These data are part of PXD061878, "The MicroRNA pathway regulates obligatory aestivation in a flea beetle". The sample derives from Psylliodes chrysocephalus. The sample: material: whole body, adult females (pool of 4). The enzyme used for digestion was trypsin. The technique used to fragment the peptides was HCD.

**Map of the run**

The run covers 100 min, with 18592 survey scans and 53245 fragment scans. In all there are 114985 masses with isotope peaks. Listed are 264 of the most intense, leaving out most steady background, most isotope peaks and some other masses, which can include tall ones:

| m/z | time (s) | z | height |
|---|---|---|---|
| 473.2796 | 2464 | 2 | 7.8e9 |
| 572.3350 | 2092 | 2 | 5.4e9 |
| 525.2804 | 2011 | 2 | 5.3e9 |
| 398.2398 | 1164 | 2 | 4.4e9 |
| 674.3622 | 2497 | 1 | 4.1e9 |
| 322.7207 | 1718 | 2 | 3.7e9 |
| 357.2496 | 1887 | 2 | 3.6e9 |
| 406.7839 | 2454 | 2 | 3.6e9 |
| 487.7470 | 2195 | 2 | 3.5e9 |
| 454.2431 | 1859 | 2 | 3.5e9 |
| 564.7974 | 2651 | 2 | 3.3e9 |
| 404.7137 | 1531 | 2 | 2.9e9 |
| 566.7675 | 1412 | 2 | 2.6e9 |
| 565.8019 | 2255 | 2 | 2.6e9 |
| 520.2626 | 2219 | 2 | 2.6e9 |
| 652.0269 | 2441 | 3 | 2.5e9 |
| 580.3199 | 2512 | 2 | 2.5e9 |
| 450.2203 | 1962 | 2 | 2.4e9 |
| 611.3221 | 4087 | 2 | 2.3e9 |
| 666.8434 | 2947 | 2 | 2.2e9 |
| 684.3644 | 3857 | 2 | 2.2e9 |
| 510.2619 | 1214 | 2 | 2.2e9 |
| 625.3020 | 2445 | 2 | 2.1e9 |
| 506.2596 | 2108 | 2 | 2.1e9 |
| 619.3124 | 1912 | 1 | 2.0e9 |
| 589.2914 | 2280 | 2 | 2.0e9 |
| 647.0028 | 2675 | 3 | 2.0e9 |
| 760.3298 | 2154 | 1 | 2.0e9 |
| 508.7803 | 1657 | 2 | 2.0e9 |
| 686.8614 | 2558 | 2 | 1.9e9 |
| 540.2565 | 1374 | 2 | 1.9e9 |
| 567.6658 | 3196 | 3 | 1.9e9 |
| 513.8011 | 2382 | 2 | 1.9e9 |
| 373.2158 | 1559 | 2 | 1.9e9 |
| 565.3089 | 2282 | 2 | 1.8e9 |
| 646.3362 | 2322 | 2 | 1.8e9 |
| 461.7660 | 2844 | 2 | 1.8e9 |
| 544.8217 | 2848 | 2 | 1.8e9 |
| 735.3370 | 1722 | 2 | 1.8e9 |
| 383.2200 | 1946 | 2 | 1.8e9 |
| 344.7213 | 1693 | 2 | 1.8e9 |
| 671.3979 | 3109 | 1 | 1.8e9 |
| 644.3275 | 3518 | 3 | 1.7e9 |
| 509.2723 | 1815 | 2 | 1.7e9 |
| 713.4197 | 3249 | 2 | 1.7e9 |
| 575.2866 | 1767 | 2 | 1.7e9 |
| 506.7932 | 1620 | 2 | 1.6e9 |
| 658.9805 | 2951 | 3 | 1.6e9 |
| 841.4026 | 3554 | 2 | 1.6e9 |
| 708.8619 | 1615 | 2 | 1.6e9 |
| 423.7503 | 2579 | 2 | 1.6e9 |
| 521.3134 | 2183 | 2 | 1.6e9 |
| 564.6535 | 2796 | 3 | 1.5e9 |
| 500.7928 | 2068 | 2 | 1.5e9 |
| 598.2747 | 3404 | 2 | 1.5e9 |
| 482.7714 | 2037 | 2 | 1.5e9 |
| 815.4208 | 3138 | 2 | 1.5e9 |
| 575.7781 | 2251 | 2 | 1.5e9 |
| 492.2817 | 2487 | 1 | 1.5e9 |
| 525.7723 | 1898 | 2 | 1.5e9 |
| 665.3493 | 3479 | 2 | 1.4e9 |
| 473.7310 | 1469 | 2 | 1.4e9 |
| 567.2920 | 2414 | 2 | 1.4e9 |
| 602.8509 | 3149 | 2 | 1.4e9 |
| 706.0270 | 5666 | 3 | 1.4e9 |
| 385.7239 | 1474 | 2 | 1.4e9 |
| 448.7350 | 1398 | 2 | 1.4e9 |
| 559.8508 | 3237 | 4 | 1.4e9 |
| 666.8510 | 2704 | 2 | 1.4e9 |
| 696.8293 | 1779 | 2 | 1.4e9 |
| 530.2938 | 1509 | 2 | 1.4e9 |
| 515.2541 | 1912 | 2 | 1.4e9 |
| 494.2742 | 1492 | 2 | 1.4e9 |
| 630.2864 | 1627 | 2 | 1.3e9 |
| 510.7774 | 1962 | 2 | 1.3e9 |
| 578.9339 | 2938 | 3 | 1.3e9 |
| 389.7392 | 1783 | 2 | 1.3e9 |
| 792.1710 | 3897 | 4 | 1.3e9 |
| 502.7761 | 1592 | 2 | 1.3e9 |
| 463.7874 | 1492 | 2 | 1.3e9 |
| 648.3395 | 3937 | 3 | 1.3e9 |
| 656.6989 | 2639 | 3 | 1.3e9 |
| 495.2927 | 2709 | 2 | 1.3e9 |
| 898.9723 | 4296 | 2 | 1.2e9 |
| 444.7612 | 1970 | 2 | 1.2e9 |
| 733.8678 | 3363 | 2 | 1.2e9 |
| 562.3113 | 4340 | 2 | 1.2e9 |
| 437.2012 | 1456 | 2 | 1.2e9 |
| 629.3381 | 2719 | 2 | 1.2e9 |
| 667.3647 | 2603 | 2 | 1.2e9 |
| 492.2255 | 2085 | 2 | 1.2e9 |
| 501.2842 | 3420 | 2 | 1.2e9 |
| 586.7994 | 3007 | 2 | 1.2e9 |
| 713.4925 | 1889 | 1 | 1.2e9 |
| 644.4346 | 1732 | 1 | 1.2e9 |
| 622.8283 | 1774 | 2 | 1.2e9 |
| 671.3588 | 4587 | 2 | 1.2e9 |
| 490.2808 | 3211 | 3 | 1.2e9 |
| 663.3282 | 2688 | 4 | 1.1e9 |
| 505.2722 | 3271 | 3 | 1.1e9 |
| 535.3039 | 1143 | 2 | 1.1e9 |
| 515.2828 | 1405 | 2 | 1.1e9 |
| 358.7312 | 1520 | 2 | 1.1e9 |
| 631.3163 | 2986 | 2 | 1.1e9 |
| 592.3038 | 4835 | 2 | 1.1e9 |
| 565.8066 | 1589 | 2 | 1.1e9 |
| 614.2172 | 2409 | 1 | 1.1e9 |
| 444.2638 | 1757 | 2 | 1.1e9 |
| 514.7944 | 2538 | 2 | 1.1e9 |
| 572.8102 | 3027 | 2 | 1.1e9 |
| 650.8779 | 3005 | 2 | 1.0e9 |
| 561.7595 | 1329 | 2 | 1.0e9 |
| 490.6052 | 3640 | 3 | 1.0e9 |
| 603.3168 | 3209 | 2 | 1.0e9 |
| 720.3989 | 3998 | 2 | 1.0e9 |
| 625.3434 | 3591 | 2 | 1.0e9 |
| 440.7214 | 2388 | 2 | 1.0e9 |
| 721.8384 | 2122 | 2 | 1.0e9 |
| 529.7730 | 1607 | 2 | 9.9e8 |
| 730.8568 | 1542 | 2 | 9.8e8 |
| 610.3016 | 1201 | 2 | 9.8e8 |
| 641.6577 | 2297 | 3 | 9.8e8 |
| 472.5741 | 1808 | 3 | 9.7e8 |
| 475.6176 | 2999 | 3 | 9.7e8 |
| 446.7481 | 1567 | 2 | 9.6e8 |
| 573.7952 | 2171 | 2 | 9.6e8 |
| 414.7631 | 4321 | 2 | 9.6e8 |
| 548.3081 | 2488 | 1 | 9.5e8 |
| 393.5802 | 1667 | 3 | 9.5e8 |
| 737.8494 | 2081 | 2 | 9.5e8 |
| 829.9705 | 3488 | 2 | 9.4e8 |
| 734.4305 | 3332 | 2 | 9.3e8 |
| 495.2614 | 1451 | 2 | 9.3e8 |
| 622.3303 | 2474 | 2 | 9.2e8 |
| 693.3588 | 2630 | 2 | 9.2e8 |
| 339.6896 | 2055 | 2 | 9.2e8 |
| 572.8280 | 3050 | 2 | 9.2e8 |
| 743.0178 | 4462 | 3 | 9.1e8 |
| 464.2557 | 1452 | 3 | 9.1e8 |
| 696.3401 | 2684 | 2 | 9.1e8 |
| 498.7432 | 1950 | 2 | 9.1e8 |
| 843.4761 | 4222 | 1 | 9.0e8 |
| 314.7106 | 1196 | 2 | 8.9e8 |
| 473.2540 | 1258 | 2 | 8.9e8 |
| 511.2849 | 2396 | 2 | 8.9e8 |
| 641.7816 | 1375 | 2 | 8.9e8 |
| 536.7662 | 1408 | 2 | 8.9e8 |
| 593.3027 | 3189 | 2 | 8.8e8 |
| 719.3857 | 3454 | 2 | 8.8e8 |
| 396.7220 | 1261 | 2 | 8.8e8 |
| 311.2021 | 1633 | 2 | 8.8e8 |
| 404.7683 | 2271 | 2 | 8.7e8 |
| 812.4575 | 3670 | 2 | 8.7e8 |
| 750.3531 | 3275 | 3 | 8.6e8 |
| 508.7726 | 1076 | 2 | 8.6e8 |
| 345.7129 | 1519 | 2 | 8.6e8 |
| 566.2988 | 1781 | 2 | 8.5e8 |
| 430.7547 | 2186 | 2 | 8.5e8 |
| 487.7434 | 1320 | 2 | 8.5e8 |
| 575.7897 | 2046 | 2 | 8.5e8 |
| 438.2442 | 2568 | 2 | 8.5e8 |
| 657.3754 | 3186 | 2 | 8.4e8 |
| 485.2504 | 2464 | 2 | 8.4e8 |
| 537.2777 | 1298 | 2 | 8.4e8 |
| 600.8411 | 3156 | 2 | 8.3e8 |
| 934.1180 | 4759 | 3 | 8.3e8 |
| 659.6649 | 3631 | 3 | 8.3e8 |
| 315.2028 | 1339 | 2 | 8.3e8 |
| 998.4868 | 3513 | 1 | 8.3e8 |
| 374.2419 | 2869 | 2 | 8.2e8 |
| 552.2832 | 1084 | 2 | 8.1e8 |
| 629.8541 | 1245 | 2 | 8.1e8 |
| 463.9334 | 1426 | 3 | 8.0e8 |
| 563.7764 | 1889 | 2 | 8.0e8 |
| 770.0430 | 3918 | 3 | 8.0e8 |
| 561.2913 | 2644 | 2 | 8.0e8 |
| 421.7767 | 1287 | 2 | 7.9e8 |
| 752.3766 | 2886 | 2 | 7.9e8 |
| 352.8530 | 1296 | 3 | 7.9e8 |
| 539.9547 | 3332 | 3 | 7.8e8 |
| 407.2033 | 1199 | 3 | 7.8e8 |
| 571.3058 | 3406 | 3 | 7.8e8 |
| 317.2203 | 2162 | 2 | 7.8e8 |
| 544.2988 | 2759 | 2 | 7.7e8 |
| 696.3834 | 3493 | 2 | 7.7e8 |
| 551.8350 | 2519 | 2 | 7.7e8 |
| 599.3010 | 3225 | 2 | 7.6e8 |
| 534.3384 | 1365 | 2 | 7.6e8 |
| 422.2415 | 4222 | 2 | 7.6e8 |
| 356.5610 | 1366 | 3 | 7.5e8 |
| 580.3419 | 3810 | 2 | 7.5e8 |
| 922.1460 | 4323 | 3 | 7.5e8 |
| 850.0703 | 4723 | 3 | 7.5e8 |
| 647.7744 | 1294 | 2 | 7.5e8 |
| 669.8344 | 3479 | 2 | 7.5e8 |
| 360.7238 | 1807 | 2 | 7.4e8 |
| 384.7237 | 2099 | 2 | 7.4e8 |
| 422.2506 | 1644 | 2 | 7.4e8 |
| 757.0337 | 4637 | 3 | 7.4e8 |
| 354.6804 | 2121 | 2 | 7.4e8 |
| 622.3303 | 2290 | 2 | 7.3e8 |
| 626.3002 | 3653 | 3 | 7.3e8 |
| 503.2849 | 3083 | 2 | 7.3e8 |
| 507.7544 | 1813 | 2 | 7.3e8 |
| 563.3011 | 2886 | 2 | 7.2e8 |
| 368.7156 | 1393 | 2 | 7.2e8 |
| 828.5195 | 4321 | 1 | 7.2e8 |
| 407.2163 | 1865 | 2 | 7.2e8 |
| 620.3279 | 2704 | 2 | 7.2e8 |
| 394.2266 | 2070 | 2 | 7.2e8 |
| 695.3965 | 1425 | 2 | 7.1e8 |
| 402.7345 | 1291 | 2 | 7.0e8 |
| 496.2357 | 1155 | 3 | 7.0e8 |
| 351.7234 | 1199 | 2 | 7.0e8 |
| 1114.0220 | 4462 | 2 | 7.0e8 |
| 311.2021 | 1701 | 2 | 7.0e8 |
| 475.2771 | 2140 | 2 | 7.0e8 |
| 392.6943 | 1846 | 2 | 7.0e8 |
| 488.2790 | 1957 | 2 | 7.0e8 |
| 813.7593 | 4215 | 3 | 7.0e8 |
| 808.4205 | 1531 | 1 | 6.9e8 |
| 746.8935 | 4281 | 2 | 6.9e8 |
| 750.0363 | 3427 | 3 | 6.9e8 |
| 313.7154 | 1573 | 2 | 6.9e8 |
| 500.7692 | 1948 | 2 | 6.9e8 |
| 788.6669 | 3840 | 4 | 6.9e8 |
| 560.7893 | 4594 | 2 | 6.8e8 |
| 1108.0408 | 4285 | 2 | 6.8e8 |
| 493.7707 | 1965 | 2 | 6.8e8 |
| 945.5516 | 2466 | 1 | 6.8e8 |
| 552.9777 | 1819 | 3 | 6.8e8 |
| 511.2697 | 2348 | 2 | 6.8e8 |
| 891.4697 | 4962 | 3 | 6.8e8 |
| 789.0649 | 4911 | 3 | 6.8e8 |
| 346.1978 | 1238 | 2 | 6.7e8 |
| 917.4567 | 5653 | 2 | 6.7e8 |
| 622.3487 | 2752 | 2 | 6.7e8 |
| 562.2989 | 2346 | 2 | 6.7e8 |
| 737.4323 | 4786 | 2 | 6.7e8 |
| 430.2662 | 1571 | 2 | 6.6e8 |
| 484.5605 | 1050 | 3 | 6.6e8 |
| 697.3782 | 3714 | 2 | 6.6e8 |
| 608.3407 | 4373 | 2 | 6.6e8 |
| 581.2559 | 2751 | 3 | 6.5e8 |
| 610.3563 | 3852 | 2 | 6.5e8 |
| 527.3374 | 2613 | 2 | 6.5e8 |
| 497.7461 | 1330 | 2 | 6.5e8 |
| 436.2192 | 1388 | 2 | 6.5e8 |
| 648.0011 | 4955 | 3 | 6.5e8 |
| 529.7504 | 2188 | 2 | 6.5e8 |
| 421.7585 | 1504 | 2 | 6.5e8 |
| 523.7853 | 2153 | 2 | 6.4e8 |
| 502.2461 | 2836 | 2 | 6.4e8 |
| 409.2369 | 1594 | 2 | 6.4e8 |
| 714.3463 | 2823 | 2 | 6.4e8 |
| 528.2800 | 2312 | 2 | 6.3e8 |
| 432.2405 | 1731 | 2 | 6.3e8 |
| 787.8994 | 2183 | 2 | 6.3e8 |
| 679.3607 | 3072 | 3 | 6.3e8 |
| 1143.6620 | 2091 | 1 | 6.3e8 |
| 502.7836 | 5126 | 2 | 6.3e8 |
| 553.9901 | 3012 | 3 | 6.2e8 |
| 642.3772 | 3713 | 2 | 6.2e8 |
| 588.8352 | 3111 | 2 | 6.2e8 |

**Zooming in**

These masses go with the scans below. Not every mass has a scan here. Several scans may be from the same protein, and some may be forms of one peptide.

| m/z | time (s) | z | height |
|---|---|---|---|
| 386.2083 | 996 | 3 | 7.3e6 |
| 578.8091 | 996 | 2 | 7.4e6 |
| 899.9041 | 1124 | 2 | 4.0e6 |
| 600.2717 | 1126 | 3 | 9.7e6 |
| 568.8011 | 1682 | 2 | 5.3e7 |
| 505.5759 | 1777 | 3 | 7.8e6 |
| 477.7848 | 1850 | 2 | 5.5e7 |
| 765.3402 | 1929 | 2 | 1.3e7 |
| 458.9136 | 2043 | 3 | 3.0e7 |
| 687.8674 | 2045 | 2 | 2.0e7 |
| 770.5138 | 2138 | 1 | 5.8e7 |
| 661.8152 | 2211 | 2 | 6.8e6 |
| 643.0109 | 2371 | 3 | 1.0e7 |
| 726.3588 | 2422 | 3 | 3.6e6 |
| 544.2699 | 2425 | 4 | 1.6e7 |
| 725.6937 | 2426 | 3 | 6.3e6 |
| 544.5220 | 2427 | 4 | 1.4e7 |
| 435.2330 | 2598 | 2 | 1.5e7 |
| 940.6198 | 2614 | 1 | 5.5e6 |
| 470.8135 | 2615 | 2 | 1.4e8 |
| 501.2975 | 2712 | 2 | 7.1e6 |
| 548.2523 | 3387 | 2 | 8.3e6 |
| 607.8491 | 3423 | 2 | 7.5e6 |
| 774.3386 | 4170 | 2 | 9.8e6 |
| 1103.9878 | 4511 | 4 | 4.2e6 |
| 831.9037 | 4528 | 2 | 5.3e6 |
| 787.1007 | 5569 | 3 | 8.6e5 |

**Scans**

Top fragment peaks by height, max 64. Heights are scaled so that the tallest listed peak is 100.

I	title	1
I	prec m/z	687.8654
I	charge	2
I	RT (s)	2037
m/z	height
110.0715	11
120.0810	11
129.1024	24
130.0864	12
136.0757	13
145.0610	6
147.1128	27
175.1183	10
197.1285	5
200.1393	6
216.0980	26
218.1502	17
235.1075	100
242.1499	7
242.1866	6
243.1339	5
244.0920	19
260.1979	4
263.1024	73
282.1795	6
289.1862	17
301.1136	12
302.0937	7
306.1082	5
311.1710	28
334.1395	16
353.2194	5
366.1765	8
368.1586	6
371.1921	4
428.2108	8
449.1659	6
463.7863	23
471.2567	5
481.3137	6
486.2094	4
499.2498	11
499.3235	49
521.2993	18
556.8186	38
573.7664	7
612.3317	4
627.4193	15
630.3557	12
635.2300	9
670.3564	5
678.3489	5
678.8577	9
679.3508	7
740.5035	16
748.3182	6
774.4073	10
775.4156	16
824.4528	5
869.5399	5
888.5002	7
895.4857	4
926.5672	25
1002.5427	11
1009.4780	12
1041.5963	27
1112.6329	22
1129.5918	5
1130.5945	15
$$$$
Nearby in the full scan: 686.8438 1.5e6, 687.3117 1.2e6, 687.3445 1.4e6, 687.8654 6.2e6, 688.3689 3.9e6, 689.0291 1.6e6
Ion assignments:
147.1128 → y1
218.1502 → y2
289.1862 → y3
499.3235 → y5
627.4193 → y6
740.5035 → y7
869.5399 → y8
926.5672 → y9
463.7863 → y9^2+
1041.5963 → y10
521.2993 → y10^2+
1112.6329 → y11
556.8186 → y11^2+
630.3557 → y12^2+
263.1024 → b2
334.1395 → b3
449.1659 → b4
635.2300 → b6
748.3182 → b7
129.1024 → y1-H2O
130.0864 → y1-NH3
200.1393 → y2-H2O
235.1075 → a2
678.8577 → precursor-H2O^2+
679.3508 → precursor-NH3^2+
242.1866 → internal LK
243.1339 → internal EL
244.0920 → internal ADG
282.1795 → internal PIA
353.2194 → internal PIAA
120.0810 → imm F
Proposed peptide: DFADGELKPIAAK
Probability: 99%
Source protein: Short-chain specific acyl-CoA dehydrogenase, mitochondrial (PSYICH_LOCUS10428, A0A9P0GGQ0)

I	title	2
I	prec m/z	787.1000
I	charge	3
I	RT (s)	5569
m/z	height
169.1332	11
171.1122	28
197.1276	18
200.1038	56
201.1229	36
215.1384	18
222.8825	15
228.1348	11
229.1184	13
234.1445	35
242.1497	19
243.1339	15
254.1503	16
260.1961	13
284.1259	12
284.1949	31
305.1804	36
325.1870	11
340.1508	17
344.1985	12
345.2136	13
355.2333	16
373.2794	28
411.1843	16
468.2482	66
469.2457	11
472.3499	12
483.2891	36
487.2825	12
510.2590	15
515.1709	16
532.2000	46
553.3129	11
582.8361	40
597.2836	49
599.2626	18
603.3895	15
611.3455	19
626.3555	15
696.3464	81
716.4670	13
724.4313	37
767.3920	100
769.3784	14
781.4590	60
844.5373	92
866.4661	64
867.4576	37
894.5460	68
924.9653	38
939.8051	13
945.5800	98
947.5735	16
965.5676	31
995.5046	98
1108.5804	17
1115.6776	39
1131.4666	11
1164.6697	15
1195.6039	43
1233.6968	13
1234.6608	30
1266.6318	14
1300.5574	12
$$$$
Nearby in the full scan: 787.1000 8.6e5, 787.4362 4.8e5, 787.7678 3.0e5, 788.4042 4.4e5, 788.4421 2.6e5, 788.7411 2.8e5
Ion assignments:
234.1445 → y2
305.1804 → y3
468.2482 → y4
597.2836 → y5
696.3464 → y6
767.3920 → y7
866.4661 → y8
995.5046 → y9
1108.5804 → y10
1195.6039 → y11
171.1122 → b2
284.1949 → b3
355.2333 → b4
611.3455 → b7
724.4313 → b8
781.4590 → b9
894.5460 → b10
965.5676 → b11
1164.6697 → b13
947.5735 → b11-H2O
1233.6968 → b14-H2O
1234.6608 → b14-NH3
200.1038 → internal QA
201.1229 → internal SL
215.1384 → internal LE-CO
229.1184 → internal EV
242.1497 → internal GIA
243.1339 → internal LE
Proposed peptide: IGIAGQALGIAQASLEVAVEYASK
Probability: 99%
Source protein: Short-chain specific acyl-CoA dehydrogenase, mitochondrial (PSYICH_LOCUS10428, A0A9P0GGQ0)

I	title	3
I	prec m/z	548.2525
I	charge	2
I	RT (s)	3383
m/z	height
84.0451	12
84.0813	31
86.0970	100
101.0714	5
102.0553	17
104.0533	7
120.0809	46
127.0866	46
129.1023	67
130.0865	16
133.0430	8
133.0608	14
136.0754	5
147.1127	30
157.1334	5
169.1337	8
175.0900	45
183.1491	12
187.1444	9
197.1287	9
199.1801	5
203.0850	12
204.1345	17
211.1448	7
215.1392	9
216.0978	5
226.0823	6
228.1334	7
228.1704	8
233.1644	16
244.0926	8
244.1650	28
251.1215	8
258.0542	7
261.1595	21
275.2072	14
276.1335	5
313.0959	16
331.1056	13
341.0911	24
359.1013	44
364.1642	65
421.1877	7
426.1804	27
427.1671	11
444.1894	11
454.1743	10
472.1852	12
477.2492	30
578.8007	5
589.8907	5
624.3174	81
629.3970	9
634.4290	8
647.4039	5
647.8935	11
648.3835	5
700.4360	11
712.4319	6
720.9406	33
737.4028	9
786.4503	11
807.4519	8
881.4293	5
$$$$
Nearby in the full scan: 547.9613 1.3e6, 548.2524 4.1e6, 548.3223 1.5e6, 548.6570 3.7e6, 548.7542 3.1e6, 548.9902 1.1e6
Ion assignments:
147.1127 → y1
204.1345 → y2
364.1642 → y3
477.2492 → y4
624.3174 → y5
737.4028 → y6
258.0542 → b2
359.1013 → b3
472.1852 → b4
129.1023 → y1-H2O
130.0865 → y1-NH3
341.0911 → b3-H2O
454.1743 → b4-H2O
133.0430 → a1
331.1056 → a3
444.1894 → a4
187.1444 → internal TI-CO
197.1287 → internal TI-H2O
215.1392 → internal TI
233.1644 → internal IF-CO
261.1595 → internal IF
421.1877 → internal FIC(cam)
84.0813 → imm K-NH3
86.0970 → imm L/I
120.0809 → imm F
Proposed peptide: C(cam)N(-nh3)TIFIC(cam)GK
Probability: 75%
Source protein: Sodium/potassium-transporting ATPase subunit alpha (PSYICH_LOCUS10938, A0A9P0GD64), if the peptide is right

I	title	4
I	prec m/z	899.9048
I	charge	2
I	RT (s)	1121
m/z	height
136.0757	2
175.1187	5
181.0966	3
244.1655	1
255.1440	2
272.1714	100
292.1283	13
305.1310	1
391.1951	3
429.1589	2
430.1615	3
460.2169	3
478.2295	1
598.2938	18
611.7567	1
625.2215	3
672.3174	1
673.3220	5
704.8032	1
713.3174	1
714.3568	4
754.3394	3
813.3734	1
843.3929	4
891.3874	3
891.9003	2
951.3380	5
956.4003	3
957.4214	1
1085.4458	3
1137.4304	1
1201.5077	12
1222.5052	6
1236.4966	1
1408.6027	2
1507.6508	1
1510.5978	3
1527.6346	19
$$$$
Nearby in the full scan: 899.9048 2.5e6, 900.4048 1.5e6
Ion assignments:
175.1187 → y1
272.1714 → y2
598.2938 → y5
713.3174 → y6
956.4003 → y8
1085.4458 → y9
1222.5052 → y10
611.7567 → y10^2+
1408.6027 → y12
704.8032 → y12^2+
1507.6508 → y13
754.3394 → y13^2+
292.1283 → b2
391.1951 → b3
478.2295 → b4
714.3568 → b6
843.3929 → b7
1201.5077 → b10
1527.6346 → b13
255.1440 → y2-NH3
460.2169 → b4-H2O
1510.5978 → b13-NH3
891.3874 → precursor-NH3^2+
136.0757 → imm Y
Proposed peptide: YQVSVHENEDPNDPR
Probability: 99%
Source protein: Sodium/potassium-transporting ATPase subunit alpha (PSYICH_LOCUS10938, A0A9P0GD64)

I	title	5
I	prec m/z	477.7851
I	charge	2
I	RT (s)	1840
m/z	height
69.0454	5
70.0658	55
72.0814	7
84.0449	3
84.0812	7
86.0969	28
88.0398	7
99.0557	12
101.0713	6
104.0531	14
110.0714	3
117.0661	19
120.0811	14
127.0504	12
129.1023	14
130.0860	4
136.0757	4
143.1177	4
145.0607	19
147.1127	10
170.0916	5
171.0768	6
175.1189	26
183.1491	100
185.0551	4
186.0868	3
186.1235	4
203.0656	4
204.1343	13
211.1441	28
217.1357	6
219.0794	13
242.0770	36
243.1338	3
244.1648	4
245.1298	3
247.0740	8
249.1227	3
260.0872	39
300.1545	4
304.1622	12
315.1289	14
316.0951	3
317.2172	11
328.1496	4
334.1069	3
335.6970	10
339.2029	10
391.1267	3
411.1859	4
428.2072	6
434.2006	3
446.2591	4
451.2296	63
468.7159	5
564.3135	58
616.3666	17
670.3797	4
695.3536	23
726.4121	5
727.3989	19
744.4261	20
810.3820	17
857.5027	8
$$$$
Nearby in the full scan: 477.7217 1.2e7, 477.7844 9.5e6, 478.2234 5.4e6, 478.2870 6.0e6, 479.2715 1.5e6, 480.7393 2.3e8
Ion assignments:
147.1127 → y1
204.1343 → y2
317.2172 → y3
446.2591 → y4
616.3666 → y6
744.4261 → y7
857.5027 → y8
211.1441 → b2
339.2029 → b3
129.1023 → y1-H2O
130.0860 → y1-NH3
186.1235 → y2-H2O
726.4121 → y7-H2O
727.3989 → y7-NH3
183.1491 → a2
300.1545 → internal GLE
70.0658 → imm P
84.0449 → imm E-H2O
84.0812 → imm K-NH3
86.0969 → imm L/I
101.0713 → imm Q
Proposed peptide: PIQGLELGK
Probability: 99%
Source protein: Short-chain specific acyl-CoA dehydrogenase, mitochondrial (PSYICH_LOCUS10428, A0A9P0GGQ0)

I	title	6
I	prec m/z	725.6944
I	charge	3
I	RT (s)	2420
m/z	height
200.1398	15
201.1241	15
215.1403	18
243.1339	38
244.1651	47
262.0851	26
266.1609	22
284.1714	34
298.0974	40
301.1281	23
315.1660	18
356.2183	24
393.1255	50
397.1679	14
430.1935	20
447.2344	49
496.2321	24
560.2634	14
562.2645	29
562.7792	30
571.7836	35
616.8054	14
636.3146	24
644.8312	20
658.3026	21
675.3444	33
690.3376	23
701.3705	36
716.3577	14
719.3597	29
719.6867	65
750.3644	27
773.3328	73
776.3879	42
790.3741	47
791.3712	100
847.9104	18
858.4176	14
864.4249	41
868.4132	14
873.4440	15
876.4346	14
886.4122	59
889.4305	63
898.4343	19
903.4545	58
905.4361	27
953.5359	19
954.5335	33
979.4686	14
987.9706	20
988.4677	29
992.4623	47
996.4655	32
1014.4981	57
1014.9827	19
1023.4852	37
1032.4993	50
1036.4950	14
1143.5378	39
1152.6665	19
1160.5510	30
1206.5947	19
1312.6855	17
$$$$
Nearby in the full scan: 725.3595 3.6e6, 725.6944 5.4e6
Ion assignments:
284.1714 → y2
447.2344 → y3
562.2645 → y4
675.3444 → y5
790.3741 → y6
903.4545 → y7
1032.4993 → y8
1160.5510 → y9
644.8312 → y10^2+
701.3705 → y11^2+
987.9706 → y16^2+
1023.4852 → y17^2+
200.1398 → b2
315.1660 → b3
430.1935 → b4
658.3026 → b6
773.3328 → b7
886.4122 → b8
1014.4981 → b9
571.7836 → b10^2+
636.3146 → b11^2+
750.3644 → b13^2+
864.4249 → b15^2+
266.1609 → y2-H2O
1143.5378 → y9-NH3
979.4686 → y16-NH3^2+
1014.9827 → y17-NH3^2+
868.4132 → b8-H2O
562.7792 → b10-H2O^2+
858.4176 → a8
719.3597 → precursor-H2O^3+
719.6867 → precursor-NH3^3+
215.1403 → internal EL-CO
243.1339 → internal EL
301.1281 → internal YH
791.3712 → y6 13C
988.4677 → y16^2+ 13C
Proposed peptide: KADDLDDLKQELDIDYHK picked at isotope +1
Probability: 99%
Source protein: Sodium/potassium-transporting ATPase subunit alpha (PSYICH_LOCUS10938, A0A9P0GD64)

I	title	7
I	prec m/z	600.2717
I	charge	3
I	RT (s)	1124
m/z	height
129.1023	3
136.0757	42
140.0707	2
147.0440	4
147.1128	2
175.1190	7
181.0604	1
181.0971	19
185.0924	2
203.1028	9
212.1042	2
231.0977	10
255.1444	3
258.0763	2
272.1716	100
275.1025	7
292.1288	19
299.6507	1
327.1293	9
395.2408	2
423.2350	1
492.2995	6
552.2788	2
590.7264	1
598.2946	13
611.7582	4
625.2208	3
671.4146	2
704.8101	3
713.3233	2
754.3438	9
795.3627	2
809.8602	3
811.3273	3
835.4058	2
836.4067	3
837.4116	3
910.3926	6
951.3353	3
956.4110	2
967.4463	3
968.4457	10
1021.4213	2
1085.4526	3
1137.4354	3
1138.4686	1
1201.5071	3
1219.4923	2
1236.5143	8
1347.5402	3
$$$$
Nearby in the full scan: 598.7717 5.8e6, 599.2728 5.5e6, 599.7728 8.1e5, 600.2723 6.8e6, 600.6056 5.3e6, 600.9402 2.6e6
The same neutral mass as scan 4, in a different charge state and at about the same time. Recurring here: scan 4's y2, y5, y6, y8, y9, y10^2+, y12^2+ and y13^2+.
Ion assignments:
175.1190 → y1
272.1716 → y2
598.2946 → y5
299.6507 → y5^2+
713.3233 → y6
956.4110 → y8
1085.4526 → y9
611.7582 → y10^2+
704.8101 → y12^2+
754.3438 → y13^2+
292.1288 → b2
1201.5071 → b10
255.1444 → y2-NH3
809.8602 → y14-NH3^2+
275.1025 → b2-NH3
212.1042 → internal PN
327.1293 → internal DPN
423.2350 → internal VSVH
136.0757 → imm Y
Proposed peptide: YQVSVHENEDPNDPR
Probability: 99%
Source protein: Sodium/potassium-transporting ATPase subunit alpha (PSYICH_LOCUS10938, A0A9P0GD64)

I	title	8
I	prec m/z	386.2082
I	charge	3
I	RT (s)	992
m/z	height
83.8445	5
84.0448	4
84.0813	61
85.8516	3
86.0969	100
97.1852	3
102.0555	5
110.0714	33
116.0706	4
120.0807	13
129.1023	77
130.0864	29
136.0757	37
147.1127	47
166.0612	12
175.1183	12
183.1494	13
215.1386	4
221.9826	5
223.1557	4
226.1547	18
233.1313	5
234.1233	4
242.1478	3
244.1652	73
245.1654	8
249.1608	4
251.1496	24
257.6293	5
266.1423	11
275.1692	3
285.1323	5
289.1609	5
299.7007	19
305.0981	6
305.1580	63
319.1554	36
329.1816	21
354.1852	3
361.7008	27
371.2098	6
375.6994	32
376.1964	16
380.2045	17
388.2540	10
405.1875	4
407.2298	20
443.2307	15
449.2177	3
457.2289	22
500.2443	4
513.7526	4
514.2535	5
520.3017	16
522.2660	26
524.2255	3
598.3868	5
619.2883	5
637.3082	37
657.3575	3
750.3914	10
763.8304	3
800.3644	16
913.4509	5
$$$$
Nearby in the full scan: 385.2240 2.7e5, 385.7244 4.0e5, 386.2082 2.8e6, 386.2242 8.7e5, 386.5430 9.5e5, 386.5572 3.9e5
Ion assignments:
147.1127 → y1
244.1652 → y2
407.2298 → y3
522.2660 → y8^2+
500.2443 → b4
637.3082 → b5
319.1554 → b5^2+
750.3914 → b6
375.6994 → b6^2+
913.4509 → b7
457.2289 → b7^2+
129.1023 → y1-H2O
130.0864 → y1-NH3
226.1547 → y2-H2O
513.7526 → y8-NH3^2+
619.2883 → b5-H2O
380.2045 → precursor-H2O^3+
223.1557 → internal HL-CO
251.1496 → internal HL
84.0813 → imm K-NH3
86.0969 → imm L/I
110.0714 → imm H
136.0757 → imm Y
514.2535 → y8-NH3^2+ 13C
Proposed peptide: IDRDHLYPK
Probability: 99%
Source protein: Short-chain specific acyl-CoA dehydrogenase, mitochondrial (PSYICH_LOCUS10428, A0A9P0GGQ0)

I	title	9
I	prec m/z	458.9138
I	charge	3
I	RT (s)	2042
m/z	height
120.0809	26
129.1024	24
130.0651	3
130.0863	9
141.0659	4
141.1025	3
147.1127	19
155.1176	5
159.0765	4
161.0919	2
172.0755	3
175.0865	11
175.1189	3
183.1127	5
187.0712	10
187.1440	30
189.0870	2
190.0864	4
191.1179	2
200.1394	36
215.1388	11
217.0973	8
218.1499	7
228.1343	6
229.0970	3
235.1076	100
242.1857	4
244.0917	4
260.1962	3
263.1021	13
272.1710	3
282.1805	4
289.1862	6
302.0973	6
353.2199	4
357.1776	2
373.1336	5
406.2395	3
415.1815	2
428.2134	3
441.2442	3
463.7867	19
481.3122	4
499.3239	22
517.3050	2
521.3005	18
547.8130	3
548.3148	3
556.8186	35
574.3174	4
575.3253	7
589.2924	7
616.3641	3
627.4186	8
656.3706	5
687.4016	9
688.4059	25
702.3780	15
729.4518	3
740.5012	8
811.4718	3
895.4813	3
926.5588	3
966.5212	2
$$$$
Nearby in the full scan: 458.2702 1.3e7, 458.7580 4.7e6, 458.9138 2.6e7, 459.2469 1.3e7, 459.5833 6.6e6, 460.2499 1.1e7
Same neutral mass as scan 1, in a different charge state and at about the same time. The peaks in common include that scan's y3, y5, y6, y7, y9, y9^2+, y10^2+ and y11^2+.
Ion assignments:
147.1127 → y1
218.1499 → y2
289.1862 → y3
499.3239 → y5
627.4186 → y6
740.5012 → y7
926.5588 → y9
463.7867 → y9^2+
521.3005 → y10^2+
556.8186 → y11^2+
263.1021 → b2
129.1024 → y1-H2O
130.0863 → y1-NH3
200.1394 → y2-H2O
547.8130 → y11-H2O^2+
235.1076 → a2
159.0765 → internal AD-CO
187.0712 → internal AD
242.1857 → internal LK
244.0917 → internal ADG
282.1805 → internal PIA
302.0973 → internal DGE
353.2199 → internal PIAA
373.1336 → internal ADGE
415.1815 → internal DGEL
120.0809 → imm F
548.3148 → y11-H2O^2+ 13C
Proposed peptide: DFADGELKPIAAK
Probability: 99%
Source protein: Short-chain specific acyl-CoA dehydrogenase, mitochondrial (PSYICH_LOCUS10428, A0A9P0GGQ0)

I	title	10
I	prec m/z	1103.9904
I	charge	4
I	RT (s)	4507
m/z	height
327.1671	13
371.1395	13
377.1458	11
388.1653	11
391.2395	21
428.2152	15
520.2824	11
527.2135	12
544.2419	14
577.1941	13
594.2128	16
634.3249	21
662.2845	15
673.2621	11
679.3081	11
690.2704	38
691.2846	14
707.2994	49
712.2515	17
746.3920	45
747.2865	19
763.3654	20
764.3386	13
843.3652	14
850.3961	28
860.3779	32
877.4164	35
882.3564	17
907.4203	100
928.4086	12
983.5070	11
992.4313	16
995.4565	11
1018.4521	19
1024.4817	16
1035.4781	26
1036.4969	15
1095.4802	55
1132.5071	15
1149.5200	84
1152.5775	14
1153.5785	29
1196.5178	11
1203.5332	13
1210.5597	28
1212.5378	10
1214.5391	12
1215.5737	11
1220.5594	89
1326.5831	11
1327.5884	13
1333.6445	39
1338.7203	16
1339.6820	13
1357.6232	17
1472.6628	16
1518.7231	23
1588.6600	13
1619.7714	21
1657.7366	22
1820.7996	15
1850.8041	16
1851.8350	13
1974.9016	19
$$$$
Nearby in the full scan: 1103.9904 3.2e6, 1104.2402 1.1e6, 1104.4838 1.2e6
Ion assignments: no ion series assigned
Proposed peptide: no confident match

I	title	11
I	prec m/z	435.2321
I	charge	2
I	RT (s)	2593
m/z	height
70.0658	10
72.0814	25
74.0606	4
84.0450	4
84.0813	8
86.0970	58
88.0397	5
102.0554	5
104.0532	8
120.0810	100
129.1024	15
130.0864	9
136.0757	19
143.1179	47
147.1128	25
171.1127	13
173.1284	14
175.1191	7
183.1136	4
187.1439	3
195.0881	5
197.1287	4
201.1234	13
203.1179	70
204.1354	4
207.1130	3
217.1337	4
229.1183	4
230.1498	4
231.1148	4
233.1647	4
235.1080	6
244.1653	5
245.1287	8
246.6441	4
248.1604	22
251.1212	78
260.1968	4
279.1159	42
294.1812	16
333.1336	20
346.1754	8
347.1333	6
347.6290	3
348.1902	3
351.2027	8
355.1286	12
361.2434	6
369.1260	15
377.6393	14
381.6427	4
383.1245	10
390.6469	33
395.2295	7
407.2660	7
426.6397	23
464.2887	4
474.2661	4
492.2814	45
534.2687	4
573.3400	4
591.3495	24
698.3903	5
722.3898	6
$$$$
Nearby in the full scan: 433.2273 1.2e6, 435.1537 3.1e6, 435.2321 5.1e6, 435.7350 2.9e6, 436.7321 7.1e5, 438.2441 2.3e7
Ion assignments:
147.1128 → y1
248.1604 → y2
395.2295 → y3
492.2814 → y4
246.6441 → y4^2+
591.3495 → y5
722.3898 → y6
279.1159 → b2
129.1024 → y1-H2O
130.0864 → y1-NH3
230.1498 → y2-H2O
474.2661 → y4-H2O
573.3400 → y5-H2O
251.1212 → a2
197.1287 → internal VP
217.1337 → internal PF-CO
231.1148 → internal MV
245.1287 → internal PF
346.1754 → internal PFT
70.0658 → imm P
72.0814 → imm V
74.0606 → imm T
84.0813 → imm K-NH3
104.0532 → imm M
120.0810 → imm F
Proposed peptide: FMVPFTK
Probability: 99%
Source protein: Short-chain specific acyl-CoA dehydrogenase, mitochondrial (PSYICH_LOCUS10428, A0A9P0GGQ0)

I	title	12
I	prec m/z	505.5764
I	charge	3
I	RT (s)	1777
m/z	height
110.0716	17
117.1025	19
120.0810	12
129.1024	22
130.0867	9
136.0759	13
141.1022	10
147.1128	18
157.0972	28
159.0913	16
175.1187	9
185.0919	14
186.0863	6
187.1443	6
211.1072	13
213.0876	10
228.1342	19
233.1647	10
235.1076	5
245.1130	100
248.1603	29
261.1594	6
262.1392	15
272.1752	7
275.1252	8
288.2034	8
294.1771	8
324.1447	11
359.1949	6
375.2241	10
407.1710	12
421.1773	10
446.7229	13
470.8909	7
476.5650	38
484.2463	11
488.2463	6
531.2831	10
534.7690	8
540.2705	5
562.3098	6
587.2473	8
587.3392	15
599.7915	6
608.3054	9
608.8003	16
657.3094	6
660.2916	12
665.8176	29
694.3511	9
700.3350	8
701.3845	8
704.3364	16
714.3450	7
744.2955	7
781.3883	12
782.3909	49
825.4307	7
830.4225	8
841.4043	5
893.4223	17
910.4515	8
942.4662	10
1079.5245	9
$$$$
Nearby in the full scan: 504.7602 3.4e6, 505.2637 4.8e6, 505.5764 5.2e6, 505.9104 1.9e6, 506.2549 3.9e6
Ion assignments:
147.1128 → y1
248.1603 → y2
587.3392 → y5
294.1771 → y5^2+
701.3845 → y6
830.4225 → y7
484.2463 → y8^2+
534.7690 → y9^2+
608.3054 → y10^2+
665.8176 → y11^2+
714.3450 → y12^2+
476.5650 → y12^3+
185.0919 → b2
129.1024 → y1-H2O
130.0867 → y1-NH3
359.1949 → y3-H2O
599.7915 → y10-NH3^2+
657.3094 → y11-NH3^2+
157.0972 → a2
110.0716 → imm H
120.0810 → imm F
Proposed peptide: SPDFTHENPLETK
Probability: 99%
Source protein: Sodium/potassium-transporting ATPase subunit alpha (PSYICH_LOCUS10938, A0A9P0GD64)

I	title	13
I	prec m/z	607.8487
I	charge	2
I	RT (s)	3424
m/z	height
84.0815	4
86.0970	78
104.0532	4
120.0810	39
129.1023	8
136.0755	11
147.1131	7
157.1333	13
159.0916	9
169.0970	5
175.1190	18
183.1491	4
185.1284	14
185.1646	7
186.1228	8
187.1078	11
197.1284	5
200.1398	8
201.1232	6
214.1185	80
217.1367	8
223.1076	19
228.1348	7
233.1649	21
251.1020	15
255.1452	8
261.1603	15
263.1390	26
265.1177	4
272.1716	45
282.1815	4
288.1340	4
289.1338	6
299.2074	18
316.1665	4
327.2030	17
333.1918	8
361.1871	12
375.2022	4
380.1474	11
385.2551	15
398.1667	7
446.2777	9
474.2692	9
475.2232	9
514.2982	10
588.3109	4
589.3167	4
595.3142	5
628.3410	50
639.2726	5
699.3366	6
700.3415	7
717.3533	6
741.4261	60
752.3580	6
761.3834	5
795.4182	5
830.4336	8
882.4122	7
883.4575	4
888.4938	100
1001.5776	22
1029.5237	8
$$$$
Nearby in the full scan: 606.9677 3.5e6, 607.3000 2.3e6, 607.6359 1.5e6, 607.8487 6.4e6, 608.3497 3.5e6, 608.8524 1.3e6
Ion assignments:
175.1190 → y1
272.1716 → y2
385.2551 → y3
514.2982 → y4
628.3410 → y5
741.4261 → y6
888.4938 → y7
1001.5776 → y8
214.1185 → b3
327.2030 → b4
474.2692 → b5
830.4336 → b8
255.1452 → y2-NH3
186.1228 → a3
299.2074 → a4
446.2777 → a5
200.1398 → internal IN-CO
228.1348 → internal IN
233.1649 → internal IF-CO
261.1603 → internal IF
375.2022 → internal FIN
86.0970 → imm L/I
120.0810 → imm F
Proposed peptide: GGVIFINEIPR
Probability: 50%
Also possible: GGVIFLNEIPR, probability 50%
Source protein: Firefly luciferase (PSYICH_LOCUS1123, A0A9P0G7H3)

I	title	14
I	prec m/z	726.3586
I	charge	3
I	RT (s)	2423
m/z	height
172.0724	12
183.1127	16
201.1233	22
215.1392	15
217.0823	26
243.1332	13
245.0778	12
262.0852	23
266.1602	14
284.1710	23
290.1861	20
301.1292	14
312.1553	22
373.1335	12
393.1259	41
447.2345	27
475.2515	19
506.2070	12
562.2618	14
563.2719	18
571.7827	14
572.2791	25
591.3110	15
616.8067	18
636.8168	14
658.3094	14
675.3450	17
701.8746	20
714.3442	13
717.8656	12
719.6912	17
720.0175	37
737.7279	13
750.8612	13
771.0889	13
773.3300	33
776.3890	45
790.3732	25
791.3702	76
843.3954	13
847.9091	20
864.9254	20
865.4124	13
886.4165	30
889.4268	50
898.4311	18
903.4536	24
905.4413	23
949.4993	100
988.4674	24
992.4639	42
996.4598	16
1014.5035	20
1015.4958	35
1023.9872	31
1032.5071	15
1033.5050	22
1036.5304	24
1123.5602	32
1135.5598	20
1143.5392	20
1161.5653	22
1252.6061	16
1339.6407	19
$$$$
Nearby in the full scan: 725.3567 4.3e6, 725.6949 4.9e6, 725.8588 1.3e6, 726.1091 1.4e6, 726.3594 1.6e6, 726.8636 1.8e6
Ion assignments:
284.1710 → y2
447.2345 → y3
562.2618 → y4
675.3450 → y5
790.3732 → y6
903.4536 → y7
1032.5071 → y8
1161.5653 → y9
701.8746 → y11^2+
988.4674 → y16^2+
1023.9872 → y17^2+
658.3094 → b6
773.3300 → b7
886.4165 → b8
1014.5035 → b9
1143.5392 → b10
572.2791 → b10^2+
750.8612 → b13^2+
864.9254 → b15^2+
266.1602 → y2-H2O
636.8168 → y10-NH3^2+
183.1127 → b2-NH3
563.2719 → b10-H2O^2+
719.6912 → precursor-H2O^3+
720.0175 → precursor-NH3^3+
791.3702 → y6 13C
1033.5050 → y8 13C
Proposed peptide: KADDLDDLKQ(deam)ELDIDYHK picked at isotope +2
Probability: 80%
Also possible: KADDLDDLKQELDIDYHK picked at isotope +3, probability 10%
Source protein: Sodium/potassium-transporting ATPase subunit alpha (PSYICH_LOCUS10938, A0A9P0GD64)

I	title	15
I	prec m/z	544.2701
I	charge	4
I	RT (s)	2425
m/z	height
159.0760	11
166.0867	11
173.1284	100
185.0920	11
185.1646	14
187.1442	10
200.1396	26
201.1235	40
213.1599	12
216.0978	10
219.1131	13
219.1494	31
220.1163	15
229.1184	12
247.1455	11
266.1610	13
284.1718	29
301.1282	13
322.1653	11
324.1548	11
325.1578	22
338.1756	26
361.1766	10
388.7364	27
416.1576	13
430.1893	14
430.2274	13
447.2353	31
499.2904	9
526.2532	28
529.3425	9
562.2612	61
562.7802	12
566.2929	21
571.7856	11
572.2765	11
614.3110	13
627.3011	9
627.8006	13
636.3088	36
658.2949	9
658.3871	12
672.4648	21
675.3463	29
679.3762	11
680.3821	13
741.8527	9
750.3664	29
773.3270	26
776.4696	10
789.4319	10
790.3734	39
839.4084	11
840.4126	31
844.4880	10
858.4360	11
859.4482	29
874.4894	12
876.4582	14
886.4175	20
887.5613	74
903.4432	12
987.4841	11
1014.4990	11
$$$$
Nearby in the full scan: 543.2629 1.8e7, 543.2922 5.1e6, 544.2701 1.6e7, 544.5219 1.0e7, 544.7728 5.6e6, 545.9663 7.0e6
Ion assignments:
284.1718 → y2
447.2353 → y3
562.2612 → y4
675.3463 → y5
338.1756 → y5^2+
790.3734 → y6
903.4432 → y7
430.2274 → y10^3+
200.1396 → b2
430.1893 → b4
658.2949 → b6
773.3270 → b7
886.4175 → b8
1014.4990 → b9
571.7856 → b10^2+
636.3088 → b11^2+
750.3664 → b13^2+
266.1610 → y2-H2O
572.2765 → y9-NH3^2+
526.2532 → b5-NH3
562.7802 → b10-H2O^2+
627.3011 → b11-H2O^2+
627.8006 → b11-NH3^2+
741.8527 → b13-NH3^2+
201.1235 → internal DL-CO
229.1184 → internal DL
301.1282 → internal YH
416.1576 → internal DYH
499.2904 → internal LKQE
Proposed peptide: KADDLDDLKQELDIDYHK
Probability: 99%
Source protein: Sodium/potassium-transporting ATPase subunit alpha (PSYICH_LOCUS10938, A0A9P0GD64)

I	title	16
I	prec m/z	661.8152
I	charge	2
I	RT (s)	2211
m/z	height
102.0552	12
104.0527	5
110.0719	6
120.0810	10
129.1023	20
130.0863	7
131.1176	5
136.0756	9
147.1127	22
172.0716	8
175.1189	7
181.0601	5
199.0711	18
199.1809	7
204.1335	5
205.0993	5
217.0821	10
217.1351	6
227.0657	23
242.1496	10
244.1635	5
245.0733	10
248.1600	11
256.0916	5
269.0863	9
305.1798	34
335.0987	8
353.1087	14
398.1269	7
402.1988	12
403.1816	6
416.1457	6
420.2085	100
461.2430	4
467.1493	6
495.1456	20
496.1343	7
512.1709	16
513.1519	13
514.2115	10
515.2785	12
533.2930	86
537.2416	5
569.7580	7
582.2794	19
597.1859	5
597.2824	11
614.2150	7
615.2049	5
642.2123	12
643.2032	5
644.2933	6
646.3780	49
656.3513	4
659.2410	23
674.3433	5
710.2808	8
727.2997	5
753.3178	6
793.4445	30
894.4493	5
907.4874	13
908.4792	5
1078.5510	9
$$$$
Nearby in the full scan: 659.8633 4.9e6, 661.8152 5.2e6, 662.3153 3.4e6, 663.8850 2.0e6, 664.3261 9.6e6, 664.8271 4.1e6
Ion assignments:
147.1127 → y1
248.1600 → y2
305.1798 → y3
420.2085 → y4
533.2930 → y5
646.3780 → y6
793.4445 → y7
907.4874 → y8
1078.5510 → y10
245.0733 → b2
129.1023 → y1-H2O
130.0863 → y1-NH3
402.1988 → y4-H2O
403.1816 → y4-NH3
515.2785 → y5-H2O
227.0657 → b2-H2O
398.1269 → b4-H2O
512.1709 → b5-H2O
513.1519 → b5-NH3
659.2410 → b6-H2O
102.0552 → a1
217.0821 → a2
172.0716 → internal GN
120.0810 → imm F
Proposed peptide: EDGNNFILN(deam)GTK
Probability: 99%
Source protein: Short-chain specific acyl-CoA dehydrogenase, mitochondrial (PSYICH_LOCUS10428, A0A9P0GGQ0)

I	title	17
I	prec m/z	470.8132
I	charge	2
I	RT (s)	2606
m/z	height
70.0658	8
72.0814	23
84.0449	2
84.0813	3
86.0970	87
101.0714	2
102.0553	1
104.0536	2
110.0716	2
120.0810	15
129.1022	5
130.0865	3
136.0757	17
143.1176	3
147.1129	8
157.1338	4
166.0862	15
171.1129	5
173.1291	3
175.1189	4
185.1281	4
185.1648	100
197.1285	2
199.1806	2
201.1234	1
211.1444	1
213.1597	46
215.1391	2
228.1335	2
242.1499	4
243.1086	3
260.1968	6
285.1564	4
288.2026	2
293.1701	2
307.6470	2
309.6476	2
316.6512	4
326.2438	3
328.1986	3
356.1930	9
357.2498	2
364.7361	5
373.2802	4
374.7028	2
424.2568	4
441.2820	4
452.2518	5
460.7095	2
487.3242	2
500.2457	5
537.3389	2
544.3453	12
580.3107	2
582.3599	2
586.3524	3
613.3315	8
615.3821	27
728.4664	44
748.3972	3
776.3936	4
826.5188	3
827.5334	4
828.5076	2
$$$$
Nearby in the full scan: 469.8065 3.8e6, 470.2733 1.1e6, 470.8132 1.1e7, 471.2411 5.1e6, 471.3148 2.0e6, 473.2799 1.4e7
Ion assignments:
147.1129 → y1
260.1968 → y2
373.2802 → y3
487.3242 → y4
544.3453 → y5
615.3821 → y6
728.4664 → y7
364.7361 → y7^2+
827.5334 → y8
213.1597 → b2
326.2438 → b3
129.1022 → y1-H2O
130.0865 → y1-NH3
185.1648 → a2
157.1338 → internal IA-CO
185.1281 → internal IA
228.1335 → internal NL
242.1499 → internal IAG
243.1086 → internal AGN
285.1564 → internal GNL
356.1930 → internal IAGN
72.0814 → imm V
84.0813 → imm K-NH3
86.0970 → imm L/I
Proposed peptide: LVIAGNLLK
Probability: 99%
Source protein: Short-chain specific acyl-CoA dehydrogenase, mitochondrial (PSYICH_LOCUS10428, A0A9P0GGQ0)

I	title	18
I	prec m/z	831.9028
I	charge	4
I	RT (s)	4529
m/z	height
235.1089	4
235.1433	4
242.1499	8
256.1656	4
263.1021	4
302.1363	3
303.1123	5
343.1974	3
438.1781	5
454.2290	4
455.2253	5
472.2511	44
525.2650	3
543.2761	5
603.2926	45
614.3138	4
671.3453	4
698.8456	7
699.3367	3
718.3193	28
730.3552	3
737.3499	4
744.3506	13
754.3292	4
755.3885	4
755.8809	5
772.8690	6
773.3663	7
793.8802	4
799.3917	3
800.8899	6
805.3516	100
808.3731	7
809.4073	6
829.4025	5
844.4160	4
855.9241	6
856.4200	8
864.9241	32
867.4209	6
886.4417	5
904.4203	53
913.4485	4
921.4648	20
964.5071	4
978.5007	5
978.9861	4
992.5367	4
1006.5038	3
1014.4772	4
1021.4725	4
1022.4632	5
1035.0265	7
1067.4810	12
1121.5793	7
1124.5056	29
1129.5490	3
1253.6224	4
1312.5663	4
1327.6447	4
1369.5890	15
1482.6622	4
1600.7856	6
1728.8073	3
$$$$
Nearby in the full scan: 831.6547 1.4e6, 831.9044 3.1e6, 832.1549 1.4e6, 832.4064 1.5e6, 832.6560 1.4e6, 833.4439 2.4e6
Ion assignments:
472.2511 → y4
603.2926 → y5
718.3193 → y6
805.3516 → y7
904.4203 → y8
1067.4810 → y9
1124.5056 → y10
1312.5663 → y12
1369.5890 → y13
1482.6622 → y14
256.1656 → b3
343.1974 → b4
543.2761 → b6
614.3138 → b7
744.3506 → b14^2+
1600.7856 → b15
800.8899 → b15^2+
864.9241 → b16^2+
921.4648 → b17^2+
1035.0265 → b20^2+
455.2253 → y4-NH3
454.2290 → b5-H2O
525.2650 → b6-H2O
844.4160 → b9-H2O
855.9241 → b16-H2O^2+
242.1499 → internal IQ
302.1363 → internal VSD
303.1123 → internal GGMG
856.4200 → b16-H2O^2+ 13C
Proposed peptide: LAASEAATFLSHQC(cam)IQILGGMGYVSDMPAER picked at isotope +1
Probability: 99%
Source protein: Short-chain specific acyl-CoA dehydrogenase, mitochondrial (PSYICH_LOCUS10428, A0A9P0GGQ0)

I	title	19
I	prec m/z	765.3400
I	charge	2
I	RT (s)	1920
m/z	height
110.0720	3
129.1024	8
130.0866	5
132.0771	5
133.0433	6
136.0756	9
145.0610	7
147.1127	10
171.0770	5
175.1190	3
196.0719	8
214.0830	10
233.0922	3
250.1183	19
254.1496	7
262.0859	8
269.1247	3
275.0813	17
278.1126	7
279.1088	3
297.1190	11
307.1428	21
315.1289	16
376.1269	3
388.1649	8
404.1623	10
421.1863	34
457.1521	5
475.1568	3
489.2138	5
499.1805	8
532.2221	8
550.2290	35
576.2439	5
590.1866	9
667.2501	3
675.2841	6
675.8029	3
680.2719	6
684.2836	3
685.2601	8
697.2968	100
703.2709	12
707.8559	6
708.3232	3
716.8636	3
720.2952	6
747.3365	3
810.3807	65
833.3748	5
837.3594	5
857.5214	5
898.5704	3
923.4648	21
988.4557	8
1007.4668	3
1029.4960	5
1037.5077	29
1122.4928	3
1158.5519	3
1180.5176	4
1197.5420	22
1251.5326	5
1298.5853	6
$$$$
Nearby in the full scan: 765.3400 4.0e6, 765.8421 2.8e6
Ion assignments:
147.1127 → y1
307.1428 → y2
421.1863 → y3
550.2290 → y4
697.2968 → y5
810.3807 → y6
923.4648 → y7
1037.5077 → y8
1197.5420 → y9
1298.5853 → y10
145.0610 → b2
720.2952 → b7
833.3748 → b8
129.1024 → y1-H2O
130.0866 → y1-NH3
404.1623 → y3-NH3
532.2221 → y4-H2O
680.2719 → y5-NH3
1180.5176 → y9-NH3
214.0830 → b3-H2O
315.1289 → b4-H2O
475.1568 → b5-H2O
590.1866 → b6-NH3
703.2709 → b7-NH3
262.0859 → internal TC(cam)
275.0813 → internal C(cam)N
376.1269 → internal TC(cam)N
388.1649 → internal C(cam)NL
489.2138 → internal TC(cam)NL
133.0433 → imm C(cam)
Proposed peptide: GSSTC(cam)NLIFENC(cam)K
Probability: 99%
Source protein: Short-chain specific acyl-CoA dehydrogenase, mitochondrial (PSYICH_LOCUS10428, A0A9P0GGQ0)

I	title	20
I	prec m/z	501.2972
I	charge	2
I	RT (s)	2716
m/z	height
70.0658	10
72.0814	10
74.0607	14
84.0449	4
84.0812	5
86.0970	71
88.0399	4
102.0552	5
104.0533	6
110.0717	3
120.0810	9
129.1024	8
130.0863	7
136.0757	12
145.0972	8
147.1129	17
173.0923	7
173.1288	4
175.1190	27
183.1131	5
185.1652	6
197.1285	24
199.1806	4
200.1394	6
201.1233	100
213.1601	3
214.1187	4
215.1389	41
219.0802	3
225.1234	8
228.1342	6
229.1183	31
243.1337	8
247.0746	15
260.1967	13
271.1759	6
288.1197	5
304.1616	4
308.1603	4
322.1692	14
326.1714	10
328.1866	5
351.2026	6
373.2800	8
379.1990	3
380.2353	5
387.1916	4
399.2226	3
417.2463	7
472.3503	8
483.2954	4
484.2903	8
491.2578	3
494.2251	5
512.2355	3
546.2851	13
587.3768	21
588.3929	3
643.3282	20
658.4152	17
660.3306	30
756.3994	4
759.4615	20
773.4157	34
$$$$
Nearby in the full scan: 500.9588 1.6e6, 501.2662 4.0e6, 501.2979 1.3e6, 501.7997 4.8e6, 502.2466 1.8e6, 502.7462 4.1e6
Ion assignments:
147.1129 → y1
260.1967 → y2
373.2800 → y3
472.3503 → y4
587.3768 → y5
658.4152 → y6
759.4615 → y7
380.2353 → y7^2+
243.1337 → b2
129.1024 → y1-H2O
130.0863 → y1-NH3
225.1234 → b2-H2O
326.1714 → b3-H2O
512.2355 → b5-H2O
102.0552 → a1
215.1389 → a2
288.1197 → internal TAD
328.1866 → internal DVL
399.2226 → internal ADVL
72.0814 → imm V
74.0607 → imm T
84.0449 → imm E-H2O
84.0812 → imm K-NH3
86.0970 → imm L/I
88.0399 → imm D
Proposed peptide: ELTADVLLK
Probability: 99%
Source protein: Firefly luciferase (PSYICH_LOCUS1123, A0A9P0G7H3)

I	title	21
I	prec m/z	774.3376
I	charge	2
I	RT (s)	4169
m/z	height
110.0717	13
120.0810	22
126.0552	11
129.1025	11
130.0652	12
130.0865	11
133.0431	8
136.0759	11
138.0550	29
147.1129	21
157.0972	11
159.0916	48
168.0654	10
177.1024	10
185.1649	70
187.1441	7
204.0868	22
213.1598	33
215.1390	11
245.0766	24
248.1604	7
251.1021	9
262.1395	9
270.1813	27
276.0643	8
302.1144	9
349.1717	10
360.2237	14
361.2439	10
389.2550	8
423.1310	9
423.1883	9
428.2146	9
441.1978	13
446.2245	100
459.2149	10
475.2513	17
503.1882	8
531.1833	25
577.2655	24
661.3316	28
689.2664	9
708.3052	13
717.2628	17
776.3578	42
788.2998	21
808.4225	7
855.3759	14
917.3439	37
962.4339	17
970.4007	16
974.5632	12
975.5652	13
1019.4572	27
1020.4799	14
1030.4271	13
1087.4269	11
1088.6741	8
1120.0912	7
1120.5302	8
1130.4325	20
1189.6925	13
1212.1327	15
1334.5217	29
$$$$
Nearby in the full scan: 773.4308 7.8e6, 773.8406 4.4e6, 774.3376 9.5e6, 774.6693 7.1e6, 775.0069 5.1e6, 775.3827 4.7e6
Ion assignments:
147.1129 → y1
262.1395 → y2
349.1717 → y3
446.2245 → y4
577.2655 → y5
708.3052 → y6
855.3759 → y7
1130.4325 → y9
1334.5217 → y11
213.1598 → b2
270.1813 → b3
129.1025 → y1-H2O
130.0865 → y1-NH3
428.2146 → y4-H2O
185.1649 → a2
423.1310 → internal FC(cam)D
120.0810 → imm F
133.0431 → imm C(cam)
Proposed peptide: VLGFC(cam)DFMMPSDK picked at isotope +1
Probability: 90%
Source protein: Sodium/potassium-transporting ATPase subunit alpha (PSYICH_LOCUS10938, A0A9P0GD64)

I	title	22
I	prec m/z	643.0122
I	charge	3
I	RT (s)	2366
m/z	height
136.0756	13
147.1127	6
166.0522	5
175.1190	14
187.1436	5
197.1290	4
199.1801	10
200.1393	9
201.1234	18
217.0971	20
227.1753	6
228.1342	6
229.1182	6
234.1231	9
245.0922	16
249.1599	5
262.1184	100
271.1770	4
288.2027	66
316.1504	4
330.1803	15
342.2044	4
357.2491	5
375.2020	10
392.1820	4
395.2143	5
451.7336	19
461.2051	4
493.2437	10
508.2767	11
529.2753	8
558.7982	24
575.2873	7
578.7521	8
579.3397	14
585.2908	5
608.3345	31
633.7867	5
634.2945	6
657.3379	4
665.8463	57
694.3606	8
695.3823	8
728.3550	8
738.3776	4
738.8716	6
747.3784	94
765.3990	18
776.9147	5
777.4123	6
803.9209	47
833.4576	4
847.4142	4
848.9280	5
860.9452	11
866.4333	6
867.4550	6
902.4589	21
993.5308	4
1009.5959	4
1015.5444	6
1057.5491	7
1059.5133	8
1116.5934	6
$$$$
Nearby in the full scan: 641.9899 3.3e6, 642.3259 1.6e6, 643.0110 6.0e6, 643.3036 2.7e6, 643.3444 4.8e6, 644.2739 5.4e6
Ion assignments:
175.1190 → y1
288.2027 → y2
229.1182 → b2
316.1504 → b3
1015.5444 → b9
508.2767 → b9^2+
1116.5934 → b10
558.7982 → b10^2+
608.3345 → b11^2+
271.1770 → y2-NH3
201.1234 → a2
136.0756 → imm Y
Proposed peptide: LDSLITSERTVYVC(cam)IR picked at isotope +2
Probability: 40%
Source protein: GST C-terminal domain-containing protein (PSYICH_LOCUS14831, A0A9P0D456), if the peptide is right

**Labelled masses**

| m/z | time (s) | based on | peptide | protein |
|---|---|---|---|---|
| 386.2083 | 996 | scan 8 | IDRDHLYPK | Short-chain specific acyl-CoA dehydrogenase, mitochondrial (A0A9P0GGQ0) |
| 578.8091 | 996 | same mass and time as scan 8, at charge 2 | IDRDHLYPK | Short-chain specific acyl-CoA dehydrogenase, mitochondrial (A0A9P0GGQ0) |
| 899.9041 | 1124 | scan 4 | YQVSVHENEDPNDPR | Sodium/potassium-transporting ATPase subunit alpha (A0A9P0GD64) |
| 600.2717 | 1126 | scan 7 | YQVSVHENEDPNDPR | Sodium/potassium-transporting ATPase subunit alpha (A0A9P0GD64) |
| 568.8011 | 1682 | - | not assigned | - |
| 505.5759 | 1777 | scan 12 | SPDFTHENPLETK | Sodium/potassium-transporting ATPase subunit alpha (A0A9P0GD64) |
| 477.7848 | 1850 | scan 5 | PIQGLELGK | Short-chain specific acyl-CoA dehydrogenase, mitochondrial (A0A9P0GGQ0) |
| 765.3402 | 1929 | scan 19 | GSSTC(cam)NLIFENC(cam)K | Short-chain specific acyl-CoA dehydrogenase, mitochondrial (A0A9P0GGQ0) |
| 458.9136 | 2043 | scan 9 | DFADGELKPIAAK | Short-chain specific acyl-CoA dehydrogenase, mitochondrial (A0A9P0GGQ0) |
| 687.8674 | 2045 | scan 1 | DFADGELKPIAAK | Short-chain specific acyl-CoA dehydrogenase, mitochondrial (A0A9P0GGQ0) |
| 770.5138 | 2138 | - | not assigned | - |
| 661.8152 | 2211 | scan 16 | EDGNNFILN(deam)GTK | Short-chain specific acyl-CoA dehydrogenase, mitochondrial (A0A9P0GGQ0) |
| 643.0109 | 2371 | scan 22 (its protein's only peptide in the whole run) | LDSLITSERTVYVC(cam)IR picked at isotope +2 (only a guess) | GST C-terminal domain-containing protein (A0A9P0D456), if the peptide is right (rests on one peptide) |
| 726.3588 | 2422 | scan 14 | KADDLDDLKQ(deam)ELDIDYHK picked at isotope +2 (uncertain) | Sodium/potassium-transporting ATPase subunit alpha (A0A9P0GD64) |
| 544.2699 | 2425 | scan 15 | KADDLDDLKQELDIDYHK | Sodium/potassium-transporting ATPase subunit alpha (A0A9P0GD64) |
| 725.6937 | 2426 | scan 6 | KADDLDDLKQELDIDYHK picked at isotope +1 | Sodium/potassium-transporting ATPase subunit alpha (A0A9P0GD64) |
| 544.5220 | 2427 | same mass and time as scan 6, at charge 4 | KADDLDDLKQELDIDYHK picked at isotope +1 | Sodium/potassium-transporting ATPase subunit alpha (A0A9P0GD64) |
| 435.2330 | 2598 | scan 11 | FMVPFTK | Short-chain specific acyl-CoA dehydrogenase, mitochondrial (A0A9P0GGQ0) |
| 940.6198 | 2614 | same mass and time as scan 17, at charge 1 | LVIAGNLLK | Short-chain specific acyl-CoA dehydrogenase, mitochondrial (A0A9P0GGQ0) |
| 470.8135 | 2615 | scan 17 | LVIAGNLLK | Short-chain specific acyl-CoA dehydrogenase, mitochondrial (A0A9P0GGQ0) |
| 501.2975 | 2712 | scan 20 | ELTADVLLK | Firefly luciferase (A0A9P0G7H3) |
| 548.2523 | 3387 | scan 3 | C(cam)N(-nh3)TIFIC(cam)GK (uncertain) | Sodium/potassium-transporting ATPase subunit alpha (A0A9P0GD64), if the peptide is right |
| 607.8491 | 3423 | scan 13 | GGVIFINEIPR (I or L uncertain) | Firefly luciferase (A0A9P0G7H3) |
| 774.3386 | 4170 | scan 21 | VLGFC(cam)DFMMPSDK picked at isotope +1 | Sodium/potassium-transporting ATPase subunit alpha (A0A9P0GD64) |
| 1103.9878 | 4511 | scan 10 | not assigned | - |
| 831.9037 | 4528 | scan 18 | LAASEAATFLSHQC(cam)IQILGGMGYVSDMPAER picked at isotope +1 | Short-chain specific acyl-CoA dehydrogenase, mitochondrial (A0A9P0GGQ0) |
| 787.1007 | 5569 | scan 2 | IGIAGQALGIAQASLEVAVEYASK | Short-chain specific acyl-CoA dehydrogenase, mitochondrial (A0A9P0GGQ0) |

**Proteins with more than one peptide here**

- Scans 1, 2, 5, 8, 9, 11, 16, 17, 18 and 19: 9 peptides of Short-chain specific acyl-CoA dehydrogenase, mitochondrial (PSYICH_LOCUS10428, A0A9P0GGQ0). These scans cover residues 39-60, 131-137, 164-175, 210-218, 227-239, 265-288, 342-372 and 392-400 of its 404 residues.
- Scans 4, 6, 7, 12, 14, 15 and 21: 4 peptides of Sodium/potassium-transporting ATPase subunit alpha (PSYICH_LOCUS10938, A0A9P0GD64). These scans cover residues 48-65, 248-260, 508-522 and 572-584 of its 1043 residues. Scan 3 may belong here too.
- Scans 13 and 20: 2 peptides of Firefly luciferase (PSYICH_LOCUS1123, A0A9P0G7H3). These scans cover residues 47-55 and 512-522 of its 544 residues.